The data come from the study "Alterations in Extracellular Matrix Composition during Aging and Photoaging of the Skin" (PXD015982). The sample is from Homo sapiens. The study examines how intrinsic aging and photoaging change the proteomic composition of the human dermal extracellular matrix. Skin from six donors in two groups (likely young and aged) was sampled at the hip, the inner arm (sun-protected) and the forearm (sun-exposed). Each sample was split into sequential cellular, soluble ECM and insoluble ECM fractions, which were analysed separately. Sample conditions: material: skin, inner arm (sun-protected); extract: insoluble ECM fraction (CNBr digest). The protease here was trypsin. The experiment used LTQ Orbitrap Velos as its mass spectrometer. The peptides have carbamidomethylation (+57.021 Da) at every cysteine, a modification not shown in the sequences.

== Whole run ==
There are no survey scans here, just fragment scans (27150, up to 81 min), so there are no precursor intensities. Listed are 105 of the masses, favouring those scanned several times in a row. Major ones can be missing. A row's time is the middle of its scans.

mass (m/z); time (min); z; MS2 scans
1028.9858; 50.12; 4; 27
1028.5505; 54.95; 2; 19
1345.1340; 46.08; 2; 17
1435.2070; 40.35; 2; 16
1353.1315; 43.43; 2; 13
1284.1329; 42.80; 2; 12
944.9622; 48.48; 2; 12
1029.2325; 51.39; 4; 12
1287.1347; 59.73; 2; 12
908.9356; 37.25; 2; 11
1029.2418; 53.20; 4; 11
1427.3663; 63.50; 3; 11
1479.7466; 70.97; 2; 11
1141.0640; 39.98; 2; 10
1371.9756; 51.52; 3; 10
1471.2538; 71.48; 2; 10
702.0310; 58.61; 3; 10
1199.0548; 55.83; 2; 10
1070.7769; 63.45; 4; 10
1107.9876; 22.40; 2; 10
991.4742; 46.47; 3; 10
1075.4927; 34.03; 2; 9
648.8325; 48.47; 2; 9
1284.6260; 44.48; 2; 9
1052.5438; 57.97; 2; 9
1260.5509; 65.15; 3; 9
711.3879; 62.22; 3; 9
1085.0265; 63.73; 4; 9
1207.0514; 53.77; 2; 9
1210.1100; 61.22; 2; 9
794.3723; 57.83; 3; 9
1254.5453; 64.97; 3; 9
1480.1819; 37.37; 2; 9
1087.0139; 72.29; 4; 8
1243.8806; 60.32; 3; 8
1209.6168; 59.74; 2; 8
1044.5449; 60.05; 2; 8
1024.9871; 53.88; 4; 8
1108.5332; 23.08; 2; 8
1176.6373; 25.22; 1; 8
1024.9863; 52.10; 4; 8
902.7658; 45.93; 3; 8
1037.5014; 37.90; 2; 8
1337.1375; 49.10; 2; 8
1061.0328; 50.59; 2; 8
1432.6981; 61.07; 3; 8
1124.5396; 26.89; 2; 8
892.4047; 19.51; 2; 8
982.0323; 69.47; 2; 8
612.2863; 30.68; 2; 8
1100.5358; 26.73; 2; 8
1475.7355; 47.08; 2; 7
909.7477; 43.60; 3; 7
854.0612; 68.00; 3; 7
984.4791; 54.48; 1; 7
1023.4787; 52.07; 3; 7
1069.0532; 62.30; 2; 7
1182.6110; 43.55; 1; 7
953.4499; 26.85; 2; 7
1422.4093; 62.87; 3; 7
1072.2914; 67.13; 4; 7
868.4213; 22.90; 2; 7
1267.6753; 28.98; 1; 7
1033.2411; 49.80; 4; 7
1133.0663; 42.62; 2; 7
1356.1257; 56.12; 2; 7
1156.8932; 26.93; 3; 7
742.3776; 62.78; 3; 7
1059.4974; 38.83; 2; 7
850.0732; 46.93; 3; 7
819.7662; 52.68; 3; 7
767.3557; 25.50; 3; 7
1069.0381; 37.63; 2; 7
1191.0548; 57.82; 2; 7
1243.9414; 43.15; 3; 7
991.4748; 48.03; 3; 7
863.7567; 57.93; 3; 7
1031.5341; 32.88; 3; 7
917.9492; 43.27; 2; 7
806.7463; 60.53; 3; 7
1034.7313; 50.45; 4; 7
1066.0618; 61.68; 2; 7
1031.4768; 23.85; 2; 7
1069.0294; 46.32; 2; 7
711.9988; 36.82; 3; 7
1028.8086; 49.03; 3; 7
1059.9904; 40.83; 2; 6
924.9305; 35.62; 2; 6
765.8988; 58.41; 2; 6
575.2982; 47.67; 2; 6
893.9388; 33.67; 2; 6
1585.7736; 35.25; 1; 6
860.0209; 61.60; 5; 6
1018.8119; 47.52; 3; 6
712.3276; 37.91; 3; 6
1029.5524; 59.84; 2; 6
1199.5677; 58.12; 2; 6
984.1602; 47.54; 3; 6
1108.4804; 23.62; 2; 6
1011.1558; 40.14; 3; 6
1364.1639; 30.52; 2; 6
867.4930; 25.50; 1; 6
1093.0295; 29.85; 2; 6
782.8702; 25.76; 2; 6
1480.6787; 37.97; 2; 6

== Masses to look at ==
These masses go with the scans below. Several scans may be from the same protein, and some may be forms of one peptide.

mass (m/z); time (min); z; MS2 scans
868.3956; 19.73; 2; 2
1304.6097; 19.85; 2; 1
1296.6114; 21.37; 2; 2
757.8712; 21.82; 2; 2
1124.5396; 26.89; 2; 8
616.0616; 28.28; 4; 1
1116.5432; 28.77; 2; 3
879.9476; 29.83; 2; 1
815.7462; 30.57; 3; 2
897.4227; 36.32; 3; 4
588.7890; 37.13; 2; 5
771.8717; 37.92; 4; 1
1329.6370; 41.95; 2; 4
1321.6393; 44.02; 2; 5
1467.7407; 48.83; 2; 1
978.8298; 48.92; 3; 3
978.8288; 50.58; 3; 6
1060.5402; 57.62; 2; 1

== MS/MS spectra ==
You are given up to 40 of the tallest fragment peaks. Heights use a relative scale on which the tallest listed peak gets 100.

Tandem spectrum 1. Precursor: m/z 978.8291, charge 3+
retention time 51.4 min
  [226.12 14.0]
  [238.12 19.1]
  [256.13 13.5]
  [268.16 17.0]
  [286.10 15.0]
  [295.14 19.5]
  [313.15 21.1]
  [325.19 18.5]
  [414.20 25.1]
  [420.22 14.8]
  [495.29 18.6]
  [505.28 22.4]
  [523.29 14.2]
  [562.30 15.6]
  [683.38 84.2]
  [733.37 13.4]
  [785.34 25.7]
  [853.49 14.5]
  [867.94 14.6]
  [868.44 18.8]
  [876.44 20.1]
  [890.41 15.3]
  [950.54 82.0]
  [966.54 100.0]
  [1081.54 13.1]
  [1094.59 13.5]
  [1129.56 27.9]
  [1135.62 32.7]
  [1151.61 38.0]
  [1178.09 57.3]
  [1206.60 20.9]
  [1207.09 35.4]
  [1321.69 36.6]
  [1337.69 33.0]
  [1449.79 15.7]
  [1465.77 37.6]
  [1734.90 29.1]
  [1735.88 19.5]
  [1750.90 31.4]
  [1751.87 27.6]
Shortlist:
  GPTGPIGPP(+15.99)GPAGQPGDKGEGGAP(+15.99)GLP(+15.99)GIAGPR (prob. 35%)
  something else (prob. 65%)
Protein: Collagen alpha-1(III) chain (COL3A1, P02461), if the peptide is right
Matched peaks: 683.38 (y7), 853.49 (y9), 966.54 (y10), 1094.59 (y12), 1151.61 (y13), 1337.69 (y15), 1465.77 (y16), 867.94 (y19²⁺), 1129.56 (y25²⁺), 1178.09 (y26²⁺), 1206.60 (y27²⁺), 256.13 (b3), 313.15 (b4), 523.29 (b6), 238.12 (b3-H2O), 295.14 (b4-H2O), 505.28 (b6-H2O), 562.30 (b7-H2O), 495.29 (a6), 226.12 (internal QP), 268.16 (internal GPI), 325.19 (internal GPIG), 868.44 (y19²⁺ iso1), 1207.09 (y27²⁺ iso1)

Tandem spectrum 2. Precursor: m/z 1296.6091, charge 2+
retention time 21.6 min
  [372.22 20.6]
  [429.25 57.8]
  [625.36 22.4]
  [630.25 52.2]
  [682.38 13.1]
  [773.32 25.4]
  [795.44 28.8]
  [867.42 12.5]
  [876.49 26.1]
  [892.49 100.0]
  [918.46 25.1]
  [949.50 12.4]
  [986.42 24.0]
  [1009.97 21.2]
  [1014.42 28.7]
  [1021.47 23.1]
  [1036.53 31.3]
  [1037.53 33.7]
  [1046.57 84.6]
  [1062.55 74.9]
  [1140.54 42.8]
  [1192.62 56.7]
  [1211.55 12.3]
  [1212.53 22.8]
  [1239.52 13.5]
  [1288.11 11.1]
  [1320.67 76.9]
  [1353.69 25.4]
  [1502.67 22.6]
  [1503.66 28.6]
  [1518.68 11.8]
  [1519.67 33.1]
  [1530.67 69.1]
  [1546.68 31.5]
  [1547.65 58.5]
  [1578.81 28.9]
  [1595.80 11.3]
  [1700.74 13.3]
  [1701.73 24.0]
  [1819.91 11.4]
Shortlist:
  GDRGENGSP(+15.99)GAPGAPGHP(+15.99)GPP(+15.99)GPVGPAGK (prob. 35%)
  something else (prob. 65%)
Protein: Collagen alpha-1(III) chain (COL3A1, P02461), if the peptide is right
Matched peaks: 372.22 (y4), 429.25 (y5), 625.36 (y7), 682.38 (y8), 795.44 (y9), 892.49 (y10), 949.50 (y11), 1062.55 (y12), 1353.69 (y15), 1578.81 (y18), 1819.91 (y21), 773.32 (b8), 1014.42 (b11), 1530.67 (b17), 1700.74 (b19), 986.42 (a11), 1502.67 (a17), 1288.11 (parent-NH3²⁺), 1503.66 (a17 iso1), 1701.73 (b19 iso1)

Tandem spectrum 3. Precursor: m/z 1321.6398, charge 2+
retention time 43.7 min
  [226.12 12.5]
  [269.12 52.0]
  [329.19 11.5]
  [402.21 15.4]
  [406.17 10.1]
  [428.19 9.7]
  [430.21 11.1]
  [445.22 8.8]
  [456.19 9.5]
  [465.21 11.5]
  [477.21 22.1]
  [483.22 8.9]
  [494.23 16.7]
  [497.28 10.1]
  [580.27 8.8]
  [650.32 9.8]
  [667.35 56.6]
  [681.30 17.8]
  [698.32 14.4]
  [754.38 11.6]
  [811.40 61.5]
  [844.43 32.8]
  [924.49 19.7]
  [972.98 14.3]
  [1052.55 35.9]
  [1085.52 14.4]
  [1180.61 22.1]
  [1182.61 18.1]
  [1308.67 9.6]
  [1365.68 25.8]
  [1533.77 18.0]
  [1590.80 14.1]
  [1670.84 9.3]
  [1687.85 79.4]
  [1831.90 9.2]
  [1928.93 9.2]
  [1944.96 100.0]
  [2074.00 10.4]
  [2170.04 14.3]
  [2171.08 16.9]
Shortlist:
  GFPGNPGAP(+15.99)GSPGPAGQQGAIGSP(+15.99)GPAGPR (prob. 75%)
  something else (prob. 25%)
Protein: Collagen alpha-1(III) chain (COL3A1, P02461), if the peptide is right
Matched peaks: 329.19 (y3), 497.28 (y5), 667.35 (y7), 754.38 (y8), 811.40 (y9), 924.49 (y10), 1052.55 (y12), 1180.61 (y13), 1308.67 (y14), 1365.68 (y15), 1533.77 (y17), 1590.80 (y18), 1687.85 (y19), 844.43 (y19²⁺), 1944.96 (y22), 972.98 (y22²⁺), 1085.52 (y25²⁺), 698.32 (b8), 650.32 (y7-NH3), 1670.84 (y19-NH3), 456.19 (b5-NH3), 681.30 (b8-NH3), 226.12 (internal PGA), 269.12 (internal PGN), 483.22 (internal PGAP(+15.99)GS), 494.23 (internal PGNPGA)

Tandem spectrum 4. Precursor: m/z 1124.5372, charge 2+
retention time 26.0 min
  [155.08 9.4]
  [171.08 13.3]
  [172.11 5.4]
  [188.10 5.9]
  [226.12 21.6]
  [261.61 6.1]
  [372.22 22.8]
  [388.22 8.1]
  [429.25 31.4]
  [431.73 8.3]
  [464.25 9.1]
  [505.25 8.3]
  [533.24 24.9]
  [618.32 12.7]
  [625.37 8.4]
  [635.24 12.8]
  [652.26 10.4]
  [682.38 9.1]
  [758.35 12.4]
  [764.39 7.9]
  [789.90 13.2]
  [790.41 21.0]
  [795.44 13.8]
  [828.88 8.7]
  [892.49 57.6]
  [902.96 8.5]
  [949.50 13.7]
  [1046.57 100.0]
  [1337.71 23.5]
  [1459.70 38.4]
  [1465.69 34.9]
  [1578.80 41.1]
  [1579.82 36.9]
Shortlist:
  GENGSPGAP(+15.99)GAPGHPGPP(+15.99)GPVGPAGK (prob. 35%)
  something else (prob. 65%)
Protein: Collagen alpha-1(III) chain (COL3A1, P02461), if the peptide is right
Matched peaks: 372.22 (y4), 429.25 (y5), 625.37 (y7), 682.38 (y8), 795.44 (y9), 892.49 (y10), 949.50 (y11), 1046.57 (y12), 1337.71 (y15), 1578.80 (y18), 789.90 (y18²⁺), 652.26 (b8-H2O), 155.08 (internal PG), 171.08 (internal P(+15.99)G), 226.12 (internal PGA), 464.25 (internal PP(+15.99)GPV), 533.24 (internal P(+15.99)GAPGH), 790.41 (y18²⁺ iso1)

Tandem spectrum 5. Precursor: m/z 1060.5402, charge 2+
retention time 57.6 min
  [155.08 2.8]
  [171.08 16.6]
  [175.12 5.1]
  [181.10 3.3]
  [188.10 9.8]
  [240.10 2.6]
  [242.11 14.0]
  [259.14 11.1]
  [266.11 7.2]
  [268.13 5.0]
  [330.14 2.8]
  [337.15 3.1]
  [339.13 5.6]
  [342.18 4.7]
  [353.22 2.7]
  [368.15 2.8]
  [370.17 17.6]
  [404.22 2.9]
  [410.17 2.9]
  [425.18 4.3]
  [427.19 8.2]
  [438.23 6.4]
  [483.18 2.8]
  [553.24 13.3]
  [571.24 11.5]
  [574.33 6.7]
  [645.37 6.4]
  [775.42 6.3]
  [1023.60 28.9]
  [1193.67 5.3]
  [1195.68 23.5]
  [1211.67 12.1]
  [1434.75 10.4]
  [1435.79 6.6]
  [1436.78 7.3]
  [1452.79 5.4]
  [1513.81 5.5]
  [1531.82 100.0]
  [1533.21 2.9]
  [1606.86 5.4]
Shortlist:
  GSP(+15.99)GAQGPP(+15.99)GAP(+15.99)GP(+15.99)LGIAGITGAR (prob. 25%)
  GSP(+15.99)GAQGP(+15.99)P(+15.99)GAP(+15.99)GPLGIAGITGAR (prob. 10%)
  something else (prob. 65%)
Too few site-determining ions to place the modification firmly.
Protein: Collagen alpha-1(III) chain (COL3A1, P02461), if the peptide is right
Matched peaks (best match): 175.12 (y1), 404.22 (y4), 574.33 (y6), 645.37 (y7), 1211.67 (y13), 1452.79 (y16), 775.42 (y17²⁺), 1606.86 (y18), 571.24 (b7), 1023.60 (y11-H2O), 1193.67 (y13-H2O), 1434.75 (y16-H2O), 1531.82 (y17-H2O), 240.10 (b3-H2O), 368.15 (b5-H2O), 553.24 (b7-H2O), 155.08 (internal GP), 171.08 (internal P(+15.99)G), 242.11 (internal P(+15.99)GA), 268.13 (internal GPP(+15.99)), 370.17 (internal P(+15.99)GAQ), 427.19 (internal P(+15.99)GAQG)

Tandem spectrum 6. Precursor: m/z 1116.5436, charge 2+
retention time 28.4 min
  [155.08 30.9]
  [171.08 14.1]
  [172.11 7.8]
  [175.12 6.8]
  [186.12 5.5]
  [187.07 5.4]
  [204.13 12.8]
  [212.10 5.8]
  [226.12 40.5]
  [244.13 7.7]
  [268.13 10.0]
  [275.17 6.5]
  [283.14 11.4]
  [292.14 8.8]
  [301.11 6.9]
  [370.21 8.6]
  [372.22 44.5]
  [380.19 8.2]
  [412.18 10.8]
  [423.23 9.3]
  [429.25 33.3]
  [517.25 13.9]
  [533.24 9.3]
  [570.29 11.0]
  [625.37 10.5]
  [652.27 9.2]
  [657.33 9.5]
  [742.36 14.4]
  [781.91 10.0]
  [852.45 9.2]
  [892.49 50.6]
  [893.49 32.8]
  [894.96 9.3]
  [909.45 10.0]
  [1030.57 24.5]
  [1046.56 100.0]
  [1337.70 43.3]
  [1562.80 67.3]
Shortlist:
  GENGSPGAPGAPGHPGPP(+15.99)GPVGPAGK (prob. 35%)
  something else (prob. 65%)
Protein: Collagen alpha-1(III) chain (COL3A1, P02461), if the peptide is right
Matched peaks: 204.13 (y2), 275.17 (y3), 372.22 (y4), 429.25 (y5), 625.37 (y7), 892.49 (y10), 1046.56 (y12), 1337.70 (y15), 1562.80 (y18), 781.91 (y18²⁺), 187.07 (b2), 301.11 (b3), 186.12 (y2-H2O), 652.27 (b8-H2O), 155.08 (internal PG), 171.08 (internal P(+15.99)G), 226.12 (internal PGA), 283.14 (internal GAPG), 292.14 (internal PGH), 380.19 (internal PGAPG), 517.25 (internal PGAPGH)

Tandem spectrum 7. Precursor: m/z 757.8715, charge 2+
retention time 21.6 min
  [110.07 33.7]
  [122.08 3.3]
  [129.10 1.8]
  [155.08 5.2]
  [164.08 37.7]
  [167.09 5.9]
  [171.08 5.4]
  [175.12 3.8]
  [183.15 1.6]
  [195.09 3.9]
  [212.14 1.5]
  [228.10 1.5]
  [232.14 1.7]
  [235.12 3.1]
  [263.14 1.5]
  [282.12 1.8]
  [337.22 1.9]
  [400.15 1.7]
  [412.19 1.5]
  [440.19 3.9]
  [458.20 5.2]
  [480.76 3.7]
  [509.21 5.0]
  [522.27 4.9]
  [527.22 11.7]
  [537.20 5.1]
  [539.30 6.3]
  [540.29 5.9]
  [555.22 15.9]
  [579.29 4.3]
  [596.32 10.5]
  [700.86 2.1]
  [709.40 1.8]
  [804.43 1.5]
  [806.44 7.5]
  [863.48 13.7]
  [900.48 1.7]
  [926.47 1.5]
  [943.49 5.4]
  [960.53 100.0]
Shortlist:
  DGTSGHPGPIGPP(+15.99)GPR (prob. 35%)
  something else (prob. 65%)
Protein: Collagen alpha-1(III) chain (COL3A1, P02461), if the peptide is right
Matched peaks: 175.12 (y1), 539.30 (y5), 596.32 (y6), 709.40 (y7), 806.44 (y8), 863.48 (y9), 960.53 (y10), 480.76 (y10²⁺), 555.22 (b6), 522.27 (y5-NH3), 579.29 (y6-NH3), 943.49 (y10-NH3), 400.15 (b5-H2O), 537.20 (b6-H2O), 527.22 (a6), 155.08 (internal PG), 167.09 (internal GH-CO), 171.08 (internal P(+15.99)G), 195.09 (internal GH), 235.12 (internal HP), 282.12 (internal SGH), 110.07 (immonium H)

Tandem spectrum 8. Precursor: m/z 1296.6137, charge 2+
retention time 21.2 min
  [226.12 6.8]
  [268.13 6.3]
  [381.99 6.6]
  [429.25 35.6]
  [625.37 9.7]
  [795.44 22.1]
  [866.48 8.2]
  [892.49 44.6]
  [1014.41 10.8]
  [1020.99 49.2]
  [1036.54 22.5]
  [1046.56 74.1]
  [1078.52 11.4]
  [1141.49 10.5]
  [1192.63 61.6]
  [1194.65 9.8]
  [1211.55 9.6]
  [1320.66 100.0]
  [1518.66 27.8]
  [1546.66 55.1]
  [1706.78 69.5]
Shortlist:
  GDRGENGSP(+15.99)GAP(+15.99)GAPGHPGPP(+15.99)GPVGPAGK (prob. 15%)
  GDRGENGSP(+15.99)GAPGAP(+15.99)GHPGPP(+15.99)GPVGPAGK (prob. 15%)
  something else (prob. 70%)
Too few site-determining ions to place the modification firmly.
Protein: Collagen alpha-1(III) chain (COL3A1, P02461), if the peptide is right
Matched peaks (best match): 429.25 (y5), 625.37 (y7), 795.44 (y9), 892.49 (y10), 1046.56 (y12), 1014.41 (b11), 1546.66 (b17), 1320.66 (y15-NH3), 1518.66 (a17), 226.12 (internal GAP), 268.13 (internal GPP(+15.99))

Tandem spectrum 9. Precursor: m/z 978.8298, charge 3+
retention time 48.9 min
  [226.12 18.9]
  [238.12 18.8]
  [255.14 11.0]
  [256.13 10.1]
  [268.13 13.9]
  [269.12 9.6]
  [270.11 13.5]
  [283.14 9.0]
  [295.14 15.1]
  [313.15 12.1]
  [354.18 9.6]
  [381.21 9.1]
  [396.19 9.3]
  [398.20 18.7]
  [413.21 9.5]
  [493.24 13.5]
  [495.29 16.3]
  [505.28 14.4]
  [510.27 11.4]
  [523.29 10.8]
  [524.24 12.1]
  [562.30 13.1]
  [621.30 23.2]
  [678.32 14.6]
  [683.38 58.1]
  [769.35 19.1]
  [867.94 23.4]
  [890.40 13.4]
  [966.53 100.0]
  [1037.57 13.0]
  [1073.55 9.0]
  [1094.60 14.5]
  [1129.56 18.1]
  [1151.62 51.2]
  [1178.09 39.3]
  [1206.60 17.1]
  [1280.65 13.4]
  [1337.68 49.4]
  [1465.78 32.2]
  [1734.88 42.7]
Shortlist:
  GPTGPIGPP(+15.99)GPAGQPGDKGEGGAP(+15.99)GLP(+15.99)GIAGPR (prob. 35%)
  something else (prob. 65%)
Protein: Collagen alpha-1(III) chain (COL3A1, P02461), if the peptide is right
Matched peaks: 683.38 (y7), 966.53 (y10), 1037.57 (y11), 1094.60 (y12), 1151.62 (y13), 1280.65 (y14), 1337.68 (y15), 1465.78 (y16), 1734.88 (y19), 867.94 (y19²⁺), 1129.56 (y25²⁺), 1178.09 (y26²⁺), 1206.60 (y27²⁺), 256.13 (b3), 313.15 (b4), 523.29 (b6), 255.14 (y2-NH3), 238.12 (b3-H2O), 295.14 (b4-H2O), 505.28 (b6-H2O), 562.30 (b7-H2O), 495.29 (a6), 226.12 (internal QP), 268.13 (internal GPP(+15.99)), 270.11 (internal PGD), 283.14 (internal GQP), 354.18 (internal PAGQ), 381.21 (internal IGPP(+15.99)), 396.19 (internal P(+15.99)GPAG), 398.20 (internal PGDK), 493.24 (internal PP(+15.99)GPAG)

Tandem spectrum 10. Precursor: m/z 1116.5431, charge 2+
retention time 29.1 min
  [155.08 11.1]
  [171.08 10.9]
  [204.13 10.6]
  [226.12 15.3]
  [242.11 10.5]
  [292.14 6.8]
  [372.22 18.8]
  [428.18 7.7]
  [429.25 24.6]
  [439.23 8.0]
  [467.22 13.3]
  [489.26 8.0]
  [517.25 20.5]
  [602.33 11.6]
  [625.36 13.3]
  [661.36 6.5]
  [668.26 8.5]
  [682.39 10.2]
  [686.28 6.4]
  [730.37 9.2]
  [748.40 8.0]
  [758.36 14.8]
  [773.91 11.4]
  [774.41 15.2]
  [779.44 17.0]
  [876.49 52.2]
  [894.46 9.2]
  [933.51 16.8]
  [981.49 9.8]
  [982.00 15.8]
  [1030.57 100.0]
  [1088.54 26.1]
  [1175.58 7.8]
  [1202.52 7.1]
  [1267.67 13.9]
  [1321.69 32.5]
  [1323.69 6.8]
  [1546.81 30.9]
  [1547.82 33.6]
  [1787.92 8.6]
Shortlist:
  GENGSP(+15.99)GAPGAPGHPGPPGPVGPAGK (prob. 40%)
  something else (prob. 60%)
Protein: Collagen alpha-1(III) chain (COL3A1, P02461), if the peptide is right
Matched peaks: 204.13 (y2), 372.22 (y4), 429.25 (y5), 625.36 (y7), 682.39 (y8), 779.44 (y9), 876.49 (y10), 933.51 (y11), 1030.57 (y12), 1321.69 (y15), 661.36 (y15²⁺), 1546.81 (y18), 773.91 (y18²⁺), 1787.92 (y21), 894.46 (y21²⁺), 686.28 (b8), 1202.52 (b14), 668.26 (b8-H2O), 155.08 (internal PG), 171.08 (internal P(+15.99)G), 226.12 (internal GAP), 242.11 (internal P(+15.99)GA), 292.14 (internal PGH), 467.22 (internal P(+15.99)GAPGA), 517.25 (internal PGAPGH), 774.41 (y18²⁺ iso1), 1547.82 (y18 iso1)

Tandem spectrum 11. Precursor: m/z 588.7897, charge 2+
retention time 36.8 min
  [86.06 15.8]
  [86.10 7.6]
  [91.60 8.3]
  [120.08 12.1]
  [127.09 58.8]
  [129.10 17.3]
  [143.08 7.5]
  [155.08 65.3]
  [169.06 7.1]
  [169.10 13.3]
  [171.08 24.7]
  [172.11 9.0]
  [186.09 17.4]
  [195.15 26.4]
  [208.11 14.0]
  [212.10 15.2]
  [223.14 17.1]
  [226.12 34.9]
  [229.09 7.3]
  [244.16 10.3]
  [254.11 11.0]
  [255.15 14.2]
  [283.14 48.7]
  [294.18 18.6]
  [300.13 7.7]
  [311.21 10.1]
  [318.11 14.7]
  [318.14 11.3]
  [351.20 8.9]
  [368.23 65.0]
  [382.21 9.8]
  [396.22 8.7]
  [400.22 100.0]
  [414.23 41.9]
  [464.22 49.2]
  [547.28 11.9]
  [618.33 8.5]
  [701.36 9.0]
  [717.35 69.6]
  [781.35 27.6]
Shortlist:
  GPAGIP(+15.99)GFP(+15.99)GM(+15.99)K (prob. 40%)
  something else (prob. 60%)
Protein: Collagen alpha-1(III) chain (COL3A1, P02461), if the peptide is right
Matched peaks: 464.22 (y4), 781.35 (y7), 155.08 (b2), 226.12 (b3), 283.14 (b4), 396.22 (b5), 129.10 (y1-H2O), 400.22 (y4-CH4SO), 717.35 (y7-CH4SO), 208.11 (b3-H2O), 127.09 (a2), 255.15 (a4), 368.23 (a5), 318.11 (internal P(+15.99)GM(+15.99)), 318.14 (internal P(+15.99)GF), 86.10 (immonium L/I), 120.08 (immonium F)

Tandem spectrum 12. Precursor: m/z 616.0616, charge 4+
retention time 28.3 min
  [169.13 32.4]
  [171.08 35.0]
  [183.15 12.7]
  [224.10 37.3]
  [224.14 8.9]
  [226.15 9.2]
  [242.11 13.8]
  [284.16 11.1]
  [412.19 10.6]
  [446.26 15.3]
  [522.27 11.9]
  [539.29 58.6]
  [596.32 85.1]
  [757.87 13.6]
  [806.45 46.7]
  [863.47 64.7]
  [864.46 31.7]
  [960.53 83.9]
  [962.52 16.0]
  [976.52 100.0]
Shortlist:
  GPVGPSGPP(+15.99)GKDGTSGHPGPIGPP(+15.99)GPR (prob. 20%)
  GP(+15.99)VGPSGPPGKDGTSGHPGPIGPP(+15.99)GPR (prob. 10%)
  something else (prob. 70%)
Too few site-determining ions to place the modification firmly.
Protein: Collagen alpha-1(III) chain (COL3A1, P02461), if the peptide is right
Matched peaks (best match): 539.29 (y5), 596.32 (y6), 806.45 (y8), 863.47 (y9), 960.53 (y10), 757.87 (y16²⁺), 522.27 (y5-NH3), 226.15 (a3), 171.08 (internal P(+15.99)G), 224.10 (internal GPS-H2O), 242.11 (internal GPS)

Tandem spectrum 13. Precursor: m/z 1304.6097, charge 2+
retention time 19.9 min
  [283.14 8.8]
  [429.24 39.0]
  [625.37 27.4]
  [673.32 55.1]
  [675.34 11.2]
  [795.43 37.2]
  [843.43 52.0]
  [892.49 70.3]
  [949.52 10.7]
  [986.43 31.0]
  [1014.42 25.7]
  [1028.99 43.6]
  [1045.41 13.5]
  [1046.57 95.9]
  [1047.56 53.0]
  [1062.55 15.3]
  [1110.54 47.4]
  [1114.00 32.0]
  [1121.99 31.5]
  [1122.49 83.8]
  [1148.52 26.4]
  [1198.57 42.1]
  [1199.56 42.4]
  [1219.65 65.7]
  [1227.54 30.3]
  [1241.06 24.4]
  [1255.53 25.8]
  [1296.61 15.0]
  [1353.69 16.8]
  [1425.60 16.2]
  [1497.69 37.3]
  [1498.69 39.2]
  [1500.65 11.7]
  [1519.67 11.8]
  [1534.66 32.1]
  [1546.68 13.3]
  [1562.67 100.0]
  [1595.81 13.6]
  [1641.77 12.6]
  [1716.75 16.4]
Shortlist:
  GDRGENGSP(+15.99)GAP(+15.99)GAP(+15.99)GHPGPP(+15.99)GPVGPAGK (prob. 30%)
  something else (prob. 70%)
Protein: Collagen alpha-1(III) chain (COL3A1, P02461), if the peptide is right
Matched peaks: 429.24 (y5), 625.37 (y7), 795.43 (y9), 892.49 (y10), 949.52 (y11), 1046.57 (y12), 1353.69 (y15), 1014.42 (b11), 1255.53 (b14), 1425.60 (b16), 1562.67 (b17), 1716.75 (b19), 986.43 (a11), 1227.54 (a14), 1534.66 (a17), 283.14 (internal GPAG)

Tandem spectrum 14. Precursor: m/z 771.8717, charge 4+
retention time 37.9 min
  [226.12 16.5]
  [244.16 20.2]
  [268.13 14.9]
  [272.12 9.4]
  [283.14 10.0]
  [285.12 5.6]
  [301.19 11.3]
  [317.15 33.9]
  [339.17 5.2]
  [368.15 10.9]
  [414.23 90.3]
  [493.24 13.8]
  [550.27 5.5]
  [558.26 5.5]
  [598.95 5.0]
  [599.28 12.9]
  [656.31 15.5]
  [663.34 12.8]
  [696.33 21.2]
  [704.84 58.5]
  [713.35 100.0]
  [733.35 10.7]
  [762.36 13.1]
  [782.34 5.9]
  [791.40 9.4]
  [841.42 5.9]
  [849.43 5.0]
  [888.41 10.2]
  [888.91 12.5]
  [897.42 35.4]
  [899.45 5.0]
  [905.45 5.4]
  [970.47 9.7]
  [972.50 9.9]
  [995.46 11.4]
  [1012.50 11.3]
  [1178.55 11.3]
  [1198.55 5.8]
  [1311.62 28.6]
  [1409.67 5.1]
Shortlist:
  GDTGPP(+15.99)GPQGLQGLP(+15.99)GTGGPP(+15.99)GENGKP(+15.99)GEP(+15.99)GPK (prob. 35%)
  something else (prob. 65%)
Protein: Collagen alpha-1(III) chain (COL3A1, P02461), if the peptide is right
Matched peaks: 244.16 (y2), 301.19 (y3), 414.23 (y4), 713.35 (y7), 1012.50 (y10), 1198.55 (y12), 1311.62 (y13), 656.31 (y13²⁺), 704.84 (y14²⁺), 733.35 (y15²⁺), 897.42 (y19²⁺), 1178.55 (b13), 995.46 (y10-NH3), 696.33 (y14-NH3²⁺), 888.41 (y19-H2O²⁺), 888.91 (y19-NH3²⁺), 226.12 (internal PQ), 268.13 (internal GPP(+15.99)), 272.12 (internal P(+15.99)GT), 283.14 (internal GPQ), 493.24 (internal PP(+15.99)GPQ), 599.28 (internal P(+15.99)GENGK)

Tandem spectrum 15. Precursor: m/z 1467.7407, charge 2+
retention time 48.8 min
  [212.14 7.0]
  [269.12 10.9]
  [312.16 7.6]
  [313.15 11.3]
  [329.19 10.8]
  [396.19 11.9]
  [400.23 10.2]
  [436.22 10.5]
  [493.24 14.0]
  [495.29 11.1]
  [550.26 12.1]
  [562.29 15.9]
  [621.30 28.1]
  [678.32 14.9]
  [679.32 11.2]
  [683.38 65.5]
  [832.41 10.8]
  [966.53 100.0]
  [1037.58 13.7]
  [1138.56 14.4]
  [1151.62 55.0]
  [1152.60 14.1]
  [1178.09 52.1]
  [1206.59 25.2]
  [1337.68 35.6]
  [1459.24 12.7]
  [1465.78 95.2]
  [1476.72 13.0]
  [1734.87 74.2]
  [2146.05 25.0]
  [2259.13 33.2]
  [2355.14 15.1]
Shortlist:
  GPTGPIGPP(+15.99)GPAGQPGDKGEGGAP(+15.99)GLP(+15.99)GIAGPR (prob. 35%)
  something else (prob. 65%)
Protein: Collagen alpha-1(III) chain (COL3A1, P02461), if the peptide is right
Matched peaks: 329.19 (y3), 400.23 (y4), 683.38 (y7), 966.53 (y10), 1037.58 (y11), 1151.62 (y13), 1337.68 (y15), 1465.78 (y16), 1734.87 (y19), 2355.14 (y26), 1178.09 (y26²⁺), 1206.59 (y27²⁺), 313.15 (b4), 312.16 (y3-NH3), 562.29 (b7-H2O), 1459.24 (parent-NH3²⁺), 396.19 (internal P(+15.99)GPAG), 436.22 (internal PP(+15.99)GPA), 493.24 (internal PP(+15.99)GPAG)

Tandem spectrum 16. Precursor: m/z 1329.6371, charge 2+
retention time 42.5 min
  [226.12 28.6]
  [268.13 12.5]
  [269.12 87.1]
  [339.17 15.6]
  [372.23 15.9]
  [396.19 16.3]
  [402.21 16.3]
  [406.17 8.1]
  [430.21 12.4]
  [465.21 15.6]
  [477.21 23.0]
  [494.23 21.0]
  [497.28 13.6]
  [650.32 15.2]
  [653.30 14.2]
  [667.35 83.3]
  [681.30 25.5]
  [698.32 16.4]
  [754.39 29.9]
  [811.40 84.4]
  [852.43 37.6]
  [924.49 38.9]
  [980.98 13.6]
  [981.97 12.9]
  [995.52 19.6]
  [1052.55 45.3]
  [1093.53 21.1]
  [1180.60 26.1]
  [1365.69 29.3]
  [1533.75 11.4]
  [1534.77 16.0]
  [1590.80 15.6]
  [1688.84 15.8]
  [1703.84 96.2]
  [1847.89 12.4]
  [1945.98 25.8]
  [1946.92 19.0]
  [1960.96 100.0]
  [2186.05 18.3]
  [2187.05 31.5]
Shortlist:
  GFPGNPGAP(+15.99)GSP(+15.99)GPAGQQGAIGSP(+15.99)GPAGPR (prob. 40%)
  something else (prob. 60%)
Protein: Collagen alpha-1(III) chain (COL3A1, P02461), if the peptide is right
Matched peaks: 497.28 (y5), 667.35 (y7), 754.39 (y8), 811.40 (y9), 924.49 (y10), 995.52 (y11), 1052.55 (y12), 1180.60 (y13), 1365.69 (y15), 1533.75 (y17), 1590.80 (y18), 1703.84 (y19), 852.43 (y19²⁺), 1960.96 (y22), 980.98 (y22²⁺), 2186.05 (y25), 1093.53 (y25²⁺), 698.32 (b8), 1847.89 (b21), 650.32 (y7-NH3), 681.30 (b8-NH3), 226.12 (internal PGA), 268.13 (internal P(+15.99)GP), 269.12 (internal PGN), 339.17 (internal PGAP(+15.99)), 396.19 (internal PGAP(+15.99)G), 494.23 (internal PGNPGA), 2187.05 (y25 iso1)

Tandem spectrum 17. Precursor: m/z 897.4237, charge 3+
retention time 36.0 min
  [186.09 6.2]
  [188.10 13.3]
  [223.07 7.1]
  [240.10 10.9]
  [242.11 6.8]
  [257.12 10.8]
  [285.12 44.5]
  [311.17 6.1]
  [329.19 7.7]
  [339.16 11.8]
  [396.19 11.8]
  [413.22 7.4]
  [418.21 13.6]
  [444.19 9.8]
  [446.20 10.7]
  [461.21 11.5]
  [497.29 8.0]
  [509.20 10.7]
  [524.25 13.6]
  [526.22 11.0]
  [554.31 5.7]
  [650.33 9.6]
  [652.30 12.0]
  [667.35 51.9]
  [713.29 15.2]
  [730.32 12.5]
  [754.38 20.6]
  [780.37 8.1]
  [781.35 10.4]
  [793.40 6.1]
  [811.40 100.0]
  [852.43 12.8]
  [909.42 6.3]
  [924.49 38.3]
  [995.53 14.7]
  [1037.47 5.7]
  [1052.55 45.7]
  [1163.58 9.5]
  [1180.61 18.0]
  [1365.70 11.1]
Shortlist:
  GFP(+15.99)GNP(+15.99)GAP(+15.99)GSP(+15.99)GPAGQQGAIGSP(+15.99)GPAGPR (prob. 35%)
  something else (prob. 65%)
Protein: Collagen alpha-1(III) chain (COL3A1, P02461), if the peptide is right
Matched peaks: 329.19 (y3), 497.29 (y5), 554.31 (y6), 667.35 (y7), 754.38 (y8), 811.40 (y9), 924.49 (y10), 995.53 (y11), 1052.55 (y12), 1180.61 (y13), 1365.70 (y15), 852.43 (y19²⁺), 730.32 (b8), 650.33 (y7-NH3), 793.40 (y9-H2O), 1163.58 (y13-NH3), 713.29 (b8-NH3), 186.09 (internal GQ), 242.11 (internal P(+15.99)GA), 257.12 (internal QQ), 285.12 (internal P(+15.99)GN), 339.16 (internal P(+15.99)GPA), 396.19 (internal P(+15.99)GPAG), 524.25 (internal P(+15.99)GPAGQ), 526.22 (internal P(+15.99)GNP(+15.99)GA)

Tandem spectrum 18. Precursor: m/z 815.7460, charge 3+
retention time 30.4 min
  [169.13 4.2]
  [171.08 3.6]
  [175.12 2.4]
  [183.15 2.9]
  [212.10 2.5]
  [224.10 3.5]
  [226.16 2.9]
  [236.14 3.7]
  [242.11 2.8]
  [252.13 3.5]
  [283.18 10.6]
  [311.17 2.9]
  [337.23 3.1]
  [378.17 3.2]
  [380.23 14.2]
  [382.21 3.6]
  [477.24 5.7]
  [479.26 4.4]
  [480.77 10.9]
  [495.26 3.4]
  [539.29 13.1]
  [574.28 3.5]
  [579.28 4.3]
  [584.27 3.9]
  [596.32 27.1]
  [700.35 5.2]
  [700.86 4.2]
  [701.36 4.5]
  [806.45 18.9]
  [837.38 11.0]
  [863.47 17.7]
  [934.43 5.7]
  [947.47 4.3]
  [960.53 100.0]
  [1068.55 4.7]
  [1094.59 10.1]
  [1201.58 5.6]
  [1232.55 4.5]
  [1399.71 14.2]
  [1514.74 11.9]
Shortlist:
  GPVGPSGPPGKDGTSGHPGPIGPP(+15.99)GPR (prob. 35%)
  something else (prob. 65%)
Protein: Collagen alpha-1(III) chain (COL3A1, P02461), if the peptide is right
Matched peaks: 175.12 (y1), 539.29 (y5), 596.32 (y6), 806.45 (y8), 863.47 (y9), 960.53 (y10), 480.77 (y10²⁺), 1399.71 (y15), 1514.74 (y16), 947.47 (y20²⁺), 311.17 (b4), 495.26 (b6), 579.28 (y6-NH3), 236.14 (b3-H2O), 477.24 (b6-H2O), 226.16 (a3), 283.18 (a4), 171.08 (internal P(+15.99)G), 224.10 (internal GPS-H2O), 242.11 (internal GPS), 252.13 (internal GPP), 380.23 (internal PPGK)

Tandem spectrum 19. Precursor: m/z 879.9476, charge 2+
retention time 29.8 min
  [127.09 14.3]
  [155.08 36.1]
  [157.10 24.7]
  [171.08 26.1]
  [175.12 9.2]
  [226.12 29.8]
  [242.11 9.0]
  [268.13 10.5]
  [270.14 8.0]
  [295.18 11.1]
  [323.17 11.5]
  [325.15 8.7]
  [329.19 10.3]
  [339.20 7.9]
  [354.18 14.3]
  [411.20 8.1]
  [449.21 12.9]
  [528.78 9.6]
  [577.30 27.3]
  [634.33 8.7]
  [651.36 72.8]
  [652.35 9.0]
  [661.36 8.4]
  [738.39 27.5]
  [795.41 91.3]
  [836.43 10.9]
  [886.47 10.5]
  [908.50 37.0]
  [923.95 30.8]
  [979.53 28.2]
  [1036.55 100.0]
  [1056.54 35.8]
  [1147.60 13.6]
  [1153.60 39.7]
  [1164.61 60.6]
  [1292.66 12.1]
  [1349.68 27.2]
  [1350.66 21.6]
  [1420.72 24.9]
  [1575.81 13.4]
Shortlist:
  SPGPAGQQGAIGSPGPAGPR (prob. 99%)
Protein: Collagen alpha-1(III) chain (COL3A1, P02461)
Matched peaks: 175.12 (y1), 329.19 (y3), 651.36 (y7), 738.39 (y8), 795.41 (y9), 908.50 (y10), 979.53 (y11), 1036.55 (y12), 1164.61 (y13), 1292.66 (y14), 1349.68 (y15), 1420.72 (y16), 836.43 (y19²⁺), 242.11 (b3), 634.33 (y7-NH3), 1147.60 (y13-NH3), 449.21 (b6-H2O), 157.10 (a2), 127.09 (internal PG-CO), 155.08 (internal PG), 226.12 (internal GPA), 323.17 (internal PGPA), 354.18 (internal PAGQ)

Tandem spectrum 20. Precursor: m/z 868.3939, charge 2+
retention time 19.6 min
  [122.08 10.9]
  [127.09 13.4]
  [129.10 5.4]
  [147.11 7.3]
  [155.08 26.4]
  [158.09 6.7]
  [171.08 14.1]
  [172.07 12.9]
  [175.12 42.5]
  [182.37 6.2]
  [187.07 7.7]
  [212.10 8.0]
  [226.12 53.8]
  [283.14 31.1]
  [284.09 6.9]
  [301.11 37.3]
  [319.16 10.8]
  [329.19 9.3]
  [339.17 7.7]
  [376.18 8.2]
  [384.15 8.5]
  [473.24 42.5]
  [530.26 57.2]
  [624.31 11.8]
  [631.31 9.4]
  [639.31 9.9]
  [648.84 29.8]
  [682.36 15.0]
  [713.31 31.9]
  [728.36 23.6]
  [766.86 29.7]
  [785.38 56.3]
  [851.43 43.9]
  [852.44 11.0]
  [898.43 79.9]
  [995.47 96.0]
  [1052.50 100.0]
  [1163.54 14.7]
Shortlist:
  NGETGPQGPP(+15.99)GPTGPGGDK (prob. 90%)
Protein: Collagen alpha-1(III) chain (COL3A1, P02461)
Matched peaks: 147.11 (y1), 319.16 (y3), 376.18 (y4), 473.24 (y5), 530.26 (y6), 631.31 (y7), 728.36 (y8), 785.38 (y9), 898.43 (y10), 995.47 (y11), 1052.50 (y12), 639.31 (y14²⁺), 172.07 (b2), 301.11 (b3), 129.10 (y1-H2O), 1163.54 (y13-NH3), 284.09 (b3-NH3), 384.15 (b4-H2O), 127.09 (internal GP-CO), 155.08 (internal GP), 171.08 (internal P(+15.99)G), 187.07 (internal GE), 212.10 (internal GPG), 226.12 (internal PQ), 283.14 (internal GPQ)

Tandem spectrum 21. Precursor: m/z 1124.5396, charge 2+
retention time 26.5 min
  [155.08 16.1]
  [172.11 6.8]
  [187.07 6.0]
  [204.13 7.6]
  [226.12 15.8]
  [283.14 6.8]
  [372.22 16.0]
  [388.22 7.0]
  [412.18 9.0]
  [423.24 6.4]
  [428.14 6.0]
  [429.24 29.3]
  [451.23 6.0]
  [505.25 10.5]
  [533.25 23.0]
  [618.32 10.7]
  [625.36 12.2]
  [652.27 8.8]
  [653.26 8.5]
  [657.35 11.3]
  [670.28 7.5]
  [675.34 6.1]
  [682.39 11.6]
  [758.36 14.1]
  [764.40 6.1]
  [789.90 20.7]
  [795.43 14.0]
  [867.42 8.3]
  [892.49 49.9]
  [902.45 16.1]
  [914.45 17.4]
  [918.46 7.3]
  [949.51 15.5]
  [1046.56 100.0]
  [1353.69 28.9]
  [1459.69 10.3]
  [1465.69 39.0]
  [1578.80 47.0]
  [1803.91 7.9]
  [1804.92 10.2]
Shortlist:
  GENGSPGAPGAP(+15.99)GHPGPP(+15.99)GPVGPAGK (prob. 70%)
  something else (prob. 30%)
Protein: Collagen alpha-1(III) chain (COL3A1, P02461), if the peptide is right
Matched peaks: 204.13 (y2), 372.22 (y4), 429.24 (y5), 625.36 (y7), 682.39 (y8), 795.43 (y9), 892.49 (y10), 949.51 (y11), 1046.56 (y12), 1353.69 (y15), 1578.80 (y18), 789.90 (y18²⁺), 1803.91 (y21), 902.45 (y21²⁺), 187.07 (b2), 670.28 (b8), 428.14 (b5-NH3), 652.27 (b8-H2O), 653.26 (b8-NH3), 155.08 (internal PG), 226.12 (internal PGA), 283.14 (internal GAPG), 451.23 (internal PGAPGA), 533.25 (internal PGAP(+15.99)GH), 1804.92 (y21 iso1)

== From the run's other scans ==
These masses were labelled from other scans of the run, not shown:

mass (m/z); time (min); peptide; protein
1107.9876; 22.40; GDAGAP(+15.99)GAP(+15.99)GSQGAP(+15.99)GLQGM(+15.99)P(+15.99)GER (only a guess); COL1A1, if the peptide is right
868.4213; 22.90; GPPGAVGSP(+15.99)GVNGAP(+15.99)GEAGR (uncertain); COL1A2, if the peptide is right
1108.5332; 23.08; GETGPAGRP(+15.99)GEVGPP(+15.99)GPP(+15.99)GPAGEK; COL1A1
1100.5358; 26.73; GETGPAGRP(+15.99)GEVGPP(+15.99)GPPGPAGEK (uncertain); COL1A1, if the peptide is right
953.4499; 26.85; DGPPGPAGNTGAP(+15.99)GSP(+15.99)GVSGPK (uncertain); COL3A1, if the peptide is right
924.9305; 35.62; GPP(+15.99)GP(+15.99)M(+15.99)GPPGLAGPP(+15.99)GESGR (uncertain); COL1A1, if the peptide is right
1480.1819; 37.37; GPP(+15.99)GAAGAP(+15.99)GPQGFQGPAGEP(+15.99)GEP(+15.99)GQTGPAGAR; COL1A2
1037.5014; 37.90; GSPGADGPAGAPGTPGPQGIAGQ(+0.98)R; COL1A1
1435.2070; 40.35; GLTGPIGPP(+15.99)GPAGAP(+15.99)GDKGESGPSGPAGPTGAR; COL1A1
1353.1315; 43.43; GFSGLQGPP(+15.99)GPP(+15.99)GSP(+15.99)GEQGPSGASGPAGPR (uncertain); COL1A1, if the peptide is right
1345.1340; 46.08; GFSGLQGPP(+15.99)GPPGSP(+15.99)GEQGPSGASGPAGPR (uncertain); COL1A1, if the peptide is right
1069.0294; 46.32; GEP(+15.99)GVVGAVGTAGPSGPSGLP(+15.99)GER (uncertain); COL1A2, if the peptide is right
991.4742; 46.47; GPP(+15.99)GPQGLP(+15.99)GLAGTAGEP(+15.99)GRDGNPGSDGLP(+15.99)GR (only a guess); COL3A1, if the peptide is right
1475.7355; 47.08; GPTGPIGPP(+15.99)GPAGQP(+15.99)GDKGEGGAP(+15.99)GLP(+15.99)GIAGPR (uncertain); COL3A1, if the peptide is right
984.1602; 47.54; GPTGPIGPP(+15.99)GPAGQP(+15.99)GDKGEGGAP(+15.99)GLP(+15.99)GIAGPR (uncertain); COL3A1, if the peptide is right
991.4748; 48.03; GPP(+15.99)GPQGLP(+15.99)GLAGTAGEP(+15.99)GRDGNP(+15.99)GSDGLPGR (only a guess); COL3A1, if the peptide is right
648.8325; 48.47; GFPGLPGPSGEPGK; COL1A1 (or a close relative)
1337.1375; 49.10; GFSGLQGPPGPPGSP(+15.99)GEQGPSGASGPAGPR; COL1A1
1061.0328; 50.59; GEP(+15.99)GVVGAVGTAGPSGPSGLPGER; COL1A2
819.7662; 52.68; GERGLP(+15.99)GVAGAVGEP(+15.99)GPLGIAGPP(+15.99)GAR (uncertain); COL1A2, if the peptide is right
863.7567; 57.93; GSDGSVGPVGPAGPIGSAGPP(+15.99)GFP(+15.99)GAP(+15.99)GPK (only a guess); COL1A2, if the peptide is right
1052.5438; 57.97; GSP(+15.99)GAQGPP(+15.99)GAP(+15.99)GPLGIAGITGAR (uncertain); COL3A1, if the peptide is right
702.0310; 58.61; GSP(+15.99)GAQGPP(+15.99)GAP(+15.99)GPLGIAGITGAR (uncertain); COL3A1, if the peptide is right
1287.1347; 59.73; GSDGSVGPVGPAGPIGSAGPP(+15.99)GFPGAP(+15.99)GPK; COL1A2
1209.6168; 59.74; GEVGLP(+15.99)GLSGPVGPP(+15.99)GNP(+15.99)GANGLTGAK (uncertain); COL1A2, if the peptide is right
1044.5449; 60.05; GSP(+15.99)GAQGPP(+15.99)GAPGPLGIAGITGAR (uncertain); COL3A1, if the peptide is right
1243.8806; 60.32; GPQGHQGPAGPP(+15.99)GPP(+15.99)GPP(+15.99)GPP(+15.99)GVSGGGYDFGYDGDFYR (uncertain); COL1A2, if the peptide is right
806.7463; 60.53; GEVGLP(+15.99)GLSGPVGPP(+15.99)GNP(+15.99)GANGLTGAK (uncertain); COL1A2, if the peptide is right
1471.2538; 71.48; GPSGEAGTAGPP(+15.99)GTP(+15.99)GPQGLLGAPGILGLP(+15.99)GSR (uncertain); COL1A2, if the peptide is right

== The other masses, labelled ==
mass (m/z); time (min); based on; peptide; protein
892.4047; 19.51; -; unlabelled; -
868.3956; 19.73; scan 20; NGETGPQGPP(+15.99)GPTGPGGDK; COL3A1
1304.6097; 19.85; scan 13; GDRGENGSP(+15.99)GAP(+15.99)GAP(+15.99)GHPGPP(+15.99)GPVGPAGK (only a guess); COL3A1, if the peptide is right
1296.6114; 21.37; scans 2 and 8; GDRGENGSP(+15.99)GAPGAPGHP(+15.99)GPP(+15.99)GPVGPAGK (only a guess); COL3A1, if the peptide is right
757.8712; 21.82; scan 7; DGTSGHPGPIGPP(+15.99)GPR (only a guess); COL3A1, if the peptide is right
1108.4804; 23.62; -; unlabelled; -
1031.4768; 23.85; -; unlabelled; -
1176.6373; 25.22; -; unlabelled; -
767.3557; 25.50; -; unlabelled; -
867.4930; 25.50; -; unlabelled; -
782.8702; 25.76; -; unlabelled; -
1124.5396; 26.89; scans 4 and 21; GENGSPGAPGAP(+15.99)GHPGPP(+15.99)GPVGPAGK (uncertain); COL3A1, if the peptide is right
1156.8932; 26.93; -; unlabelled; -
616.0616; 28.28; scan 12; GPVGPSGPP(+15.99)GKDGTSGHPGPIGPP(+15.99)GPR (only a guess); COL3A1, if the peptide is right
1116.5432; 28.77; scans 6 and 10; GENGSP(+15.99)GAPGAPGHPGPPGPVGPAGK (only a guess); COL3A1, if the peptide is right
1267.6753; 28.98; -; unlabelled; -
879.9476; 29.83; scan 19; SPGPAGQQGAIGSPGPAGPR; COL3A1
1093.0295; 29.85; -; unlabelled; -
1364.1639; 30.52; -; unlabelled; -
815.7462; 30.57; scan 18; GPVGPSGPPGKDGTSGHPGPIGPP(+15.99)GPR (only a guess); COL3A1, if the peptide is right
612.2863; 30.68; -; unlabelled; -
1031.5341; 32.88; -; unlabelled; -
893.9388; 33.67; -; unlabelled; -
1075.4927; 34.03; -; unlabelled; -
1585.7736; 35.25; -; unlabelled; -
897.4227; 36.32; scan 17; GFP(+15.99)GNP(+15.99)GAP(+15.99)GSP(+15.99)GPAGQQGAIGSP(+15.99)GPAGPR (only a guess); COL3A1, if the peptide is right
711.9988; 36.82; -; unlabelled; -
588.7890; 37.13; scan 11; GPAGIP(+15.99)GFP(+15.99)GM(+15.99)K (only a guess); COL3A1, if the peptide is right
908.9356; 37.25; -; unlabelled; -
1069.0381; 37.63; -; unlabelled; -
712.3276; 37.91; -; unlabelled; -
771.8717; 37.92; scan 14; GDTGPP(+15.99)GPQGLQGLP(+15.99)GTGGPP(+15.99)GENGKP(+15.99)GEP(+15.99)GPK (only a guess); COL3A1, if the peptide is right
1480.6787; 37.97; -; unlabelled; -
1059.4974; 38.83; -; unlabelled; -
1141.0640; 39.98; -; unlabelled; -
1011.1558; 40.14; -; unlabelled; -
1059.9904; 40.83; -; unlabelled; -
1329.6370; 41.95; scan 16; GFPGNPGAP(+15.99)GSP(+15.99)GPAGQQGAIGSP(+15.99)GPAGPR (only a guess); COL3A1, if the peptide is right
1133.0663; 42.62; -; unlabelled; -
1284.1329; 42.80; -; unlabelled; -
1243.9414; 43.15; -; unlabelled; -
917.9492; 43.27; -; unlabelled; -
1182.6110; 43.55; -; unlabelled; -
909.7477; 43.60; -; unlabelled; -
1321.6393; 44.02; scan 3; GFPGNPGAP(+15.99)GSPGPAGQQGAIGSP(+15.99)GPAGPR (uncertain); COL3A1, if the peptide is right
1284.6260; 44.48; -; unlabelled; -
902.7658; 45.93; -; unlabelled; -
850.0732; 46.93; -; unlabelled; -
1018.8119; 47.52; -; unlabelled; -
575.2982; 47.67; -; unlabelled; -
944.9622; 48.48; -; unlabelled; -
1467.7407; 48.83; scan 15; GPTGPIGPP(+15.99)GPAGQPGDKGEGGAP(+15.99)GLP(+15.99)GIAGPR (only a guess); COL3A1, if the peptide is right
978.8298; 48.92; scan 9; GPTGPIGPP(+15.99)GPAGQPGDKGEGGAP(+15.99)GLP(+15.99)GIAGPR (only a guess); COL3A1, if the peptide is right
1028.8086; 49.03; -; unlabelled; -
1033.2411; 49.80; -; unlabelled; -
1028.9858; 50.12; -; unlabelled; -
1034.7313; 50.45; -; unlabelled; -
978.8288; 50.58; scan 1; GPTGPIGPP(+15.99)GPAGQPGDKGEGGAP(+15.99)GLP(+15.99)GIAGPR (only a guess); COL3A1, if the peptide is right
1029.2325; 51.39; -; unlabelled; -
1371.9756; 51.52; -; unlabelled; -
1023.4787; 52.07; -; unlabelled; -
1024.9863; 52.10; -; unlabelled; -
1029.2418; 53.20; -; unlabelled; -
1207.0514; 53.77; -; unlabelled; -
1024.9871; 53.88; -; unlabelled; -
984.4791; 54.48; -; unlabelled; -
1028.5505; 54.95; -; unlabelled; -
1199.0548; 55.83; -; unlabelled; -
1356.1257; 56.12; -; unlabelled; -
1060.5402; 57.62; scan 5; GSP(+15.99)GAQGPP(+15.99)GAP(+15.99)GP(+15.99)LGIAGITGAR (only a guess); COL3A1, if the peptide is right
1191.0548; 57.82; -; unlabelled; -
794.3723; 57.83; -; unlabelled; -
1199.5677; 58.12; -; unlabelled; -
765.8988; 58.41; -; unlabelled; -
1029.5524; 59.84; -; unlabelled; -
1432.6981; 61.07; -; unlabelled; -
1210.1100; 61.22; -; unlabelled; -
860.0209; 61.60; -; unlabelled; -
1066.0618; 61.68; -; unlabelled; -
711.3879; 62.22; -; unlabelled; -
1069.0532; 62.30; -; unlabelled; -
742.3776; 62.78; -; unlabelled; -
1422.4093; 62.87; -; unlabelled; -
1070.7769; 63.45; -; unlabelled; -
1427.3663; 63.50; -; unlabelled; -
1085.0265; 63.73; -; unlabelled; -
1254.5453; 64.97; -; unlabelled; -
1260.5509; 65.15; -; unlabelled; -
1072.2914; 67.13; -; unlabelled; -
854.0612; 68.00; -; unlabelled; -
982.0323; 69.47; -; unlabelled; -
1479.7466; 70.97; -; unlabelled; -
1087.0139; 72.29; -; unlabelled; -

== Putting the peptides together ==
- Scans 19 and 20: 2 peptides of Collagen alpha-1(III) chain (COL3A1, P02461). These scans cover residues 611-629 and 1120-1139 of its 1466 residues. Scans 1, 2, 3, 4, 5, 6, 7, 8, 9, 10, 11, 12, 13, 14, 15, 16, 17, 18 and 21 may belong here too.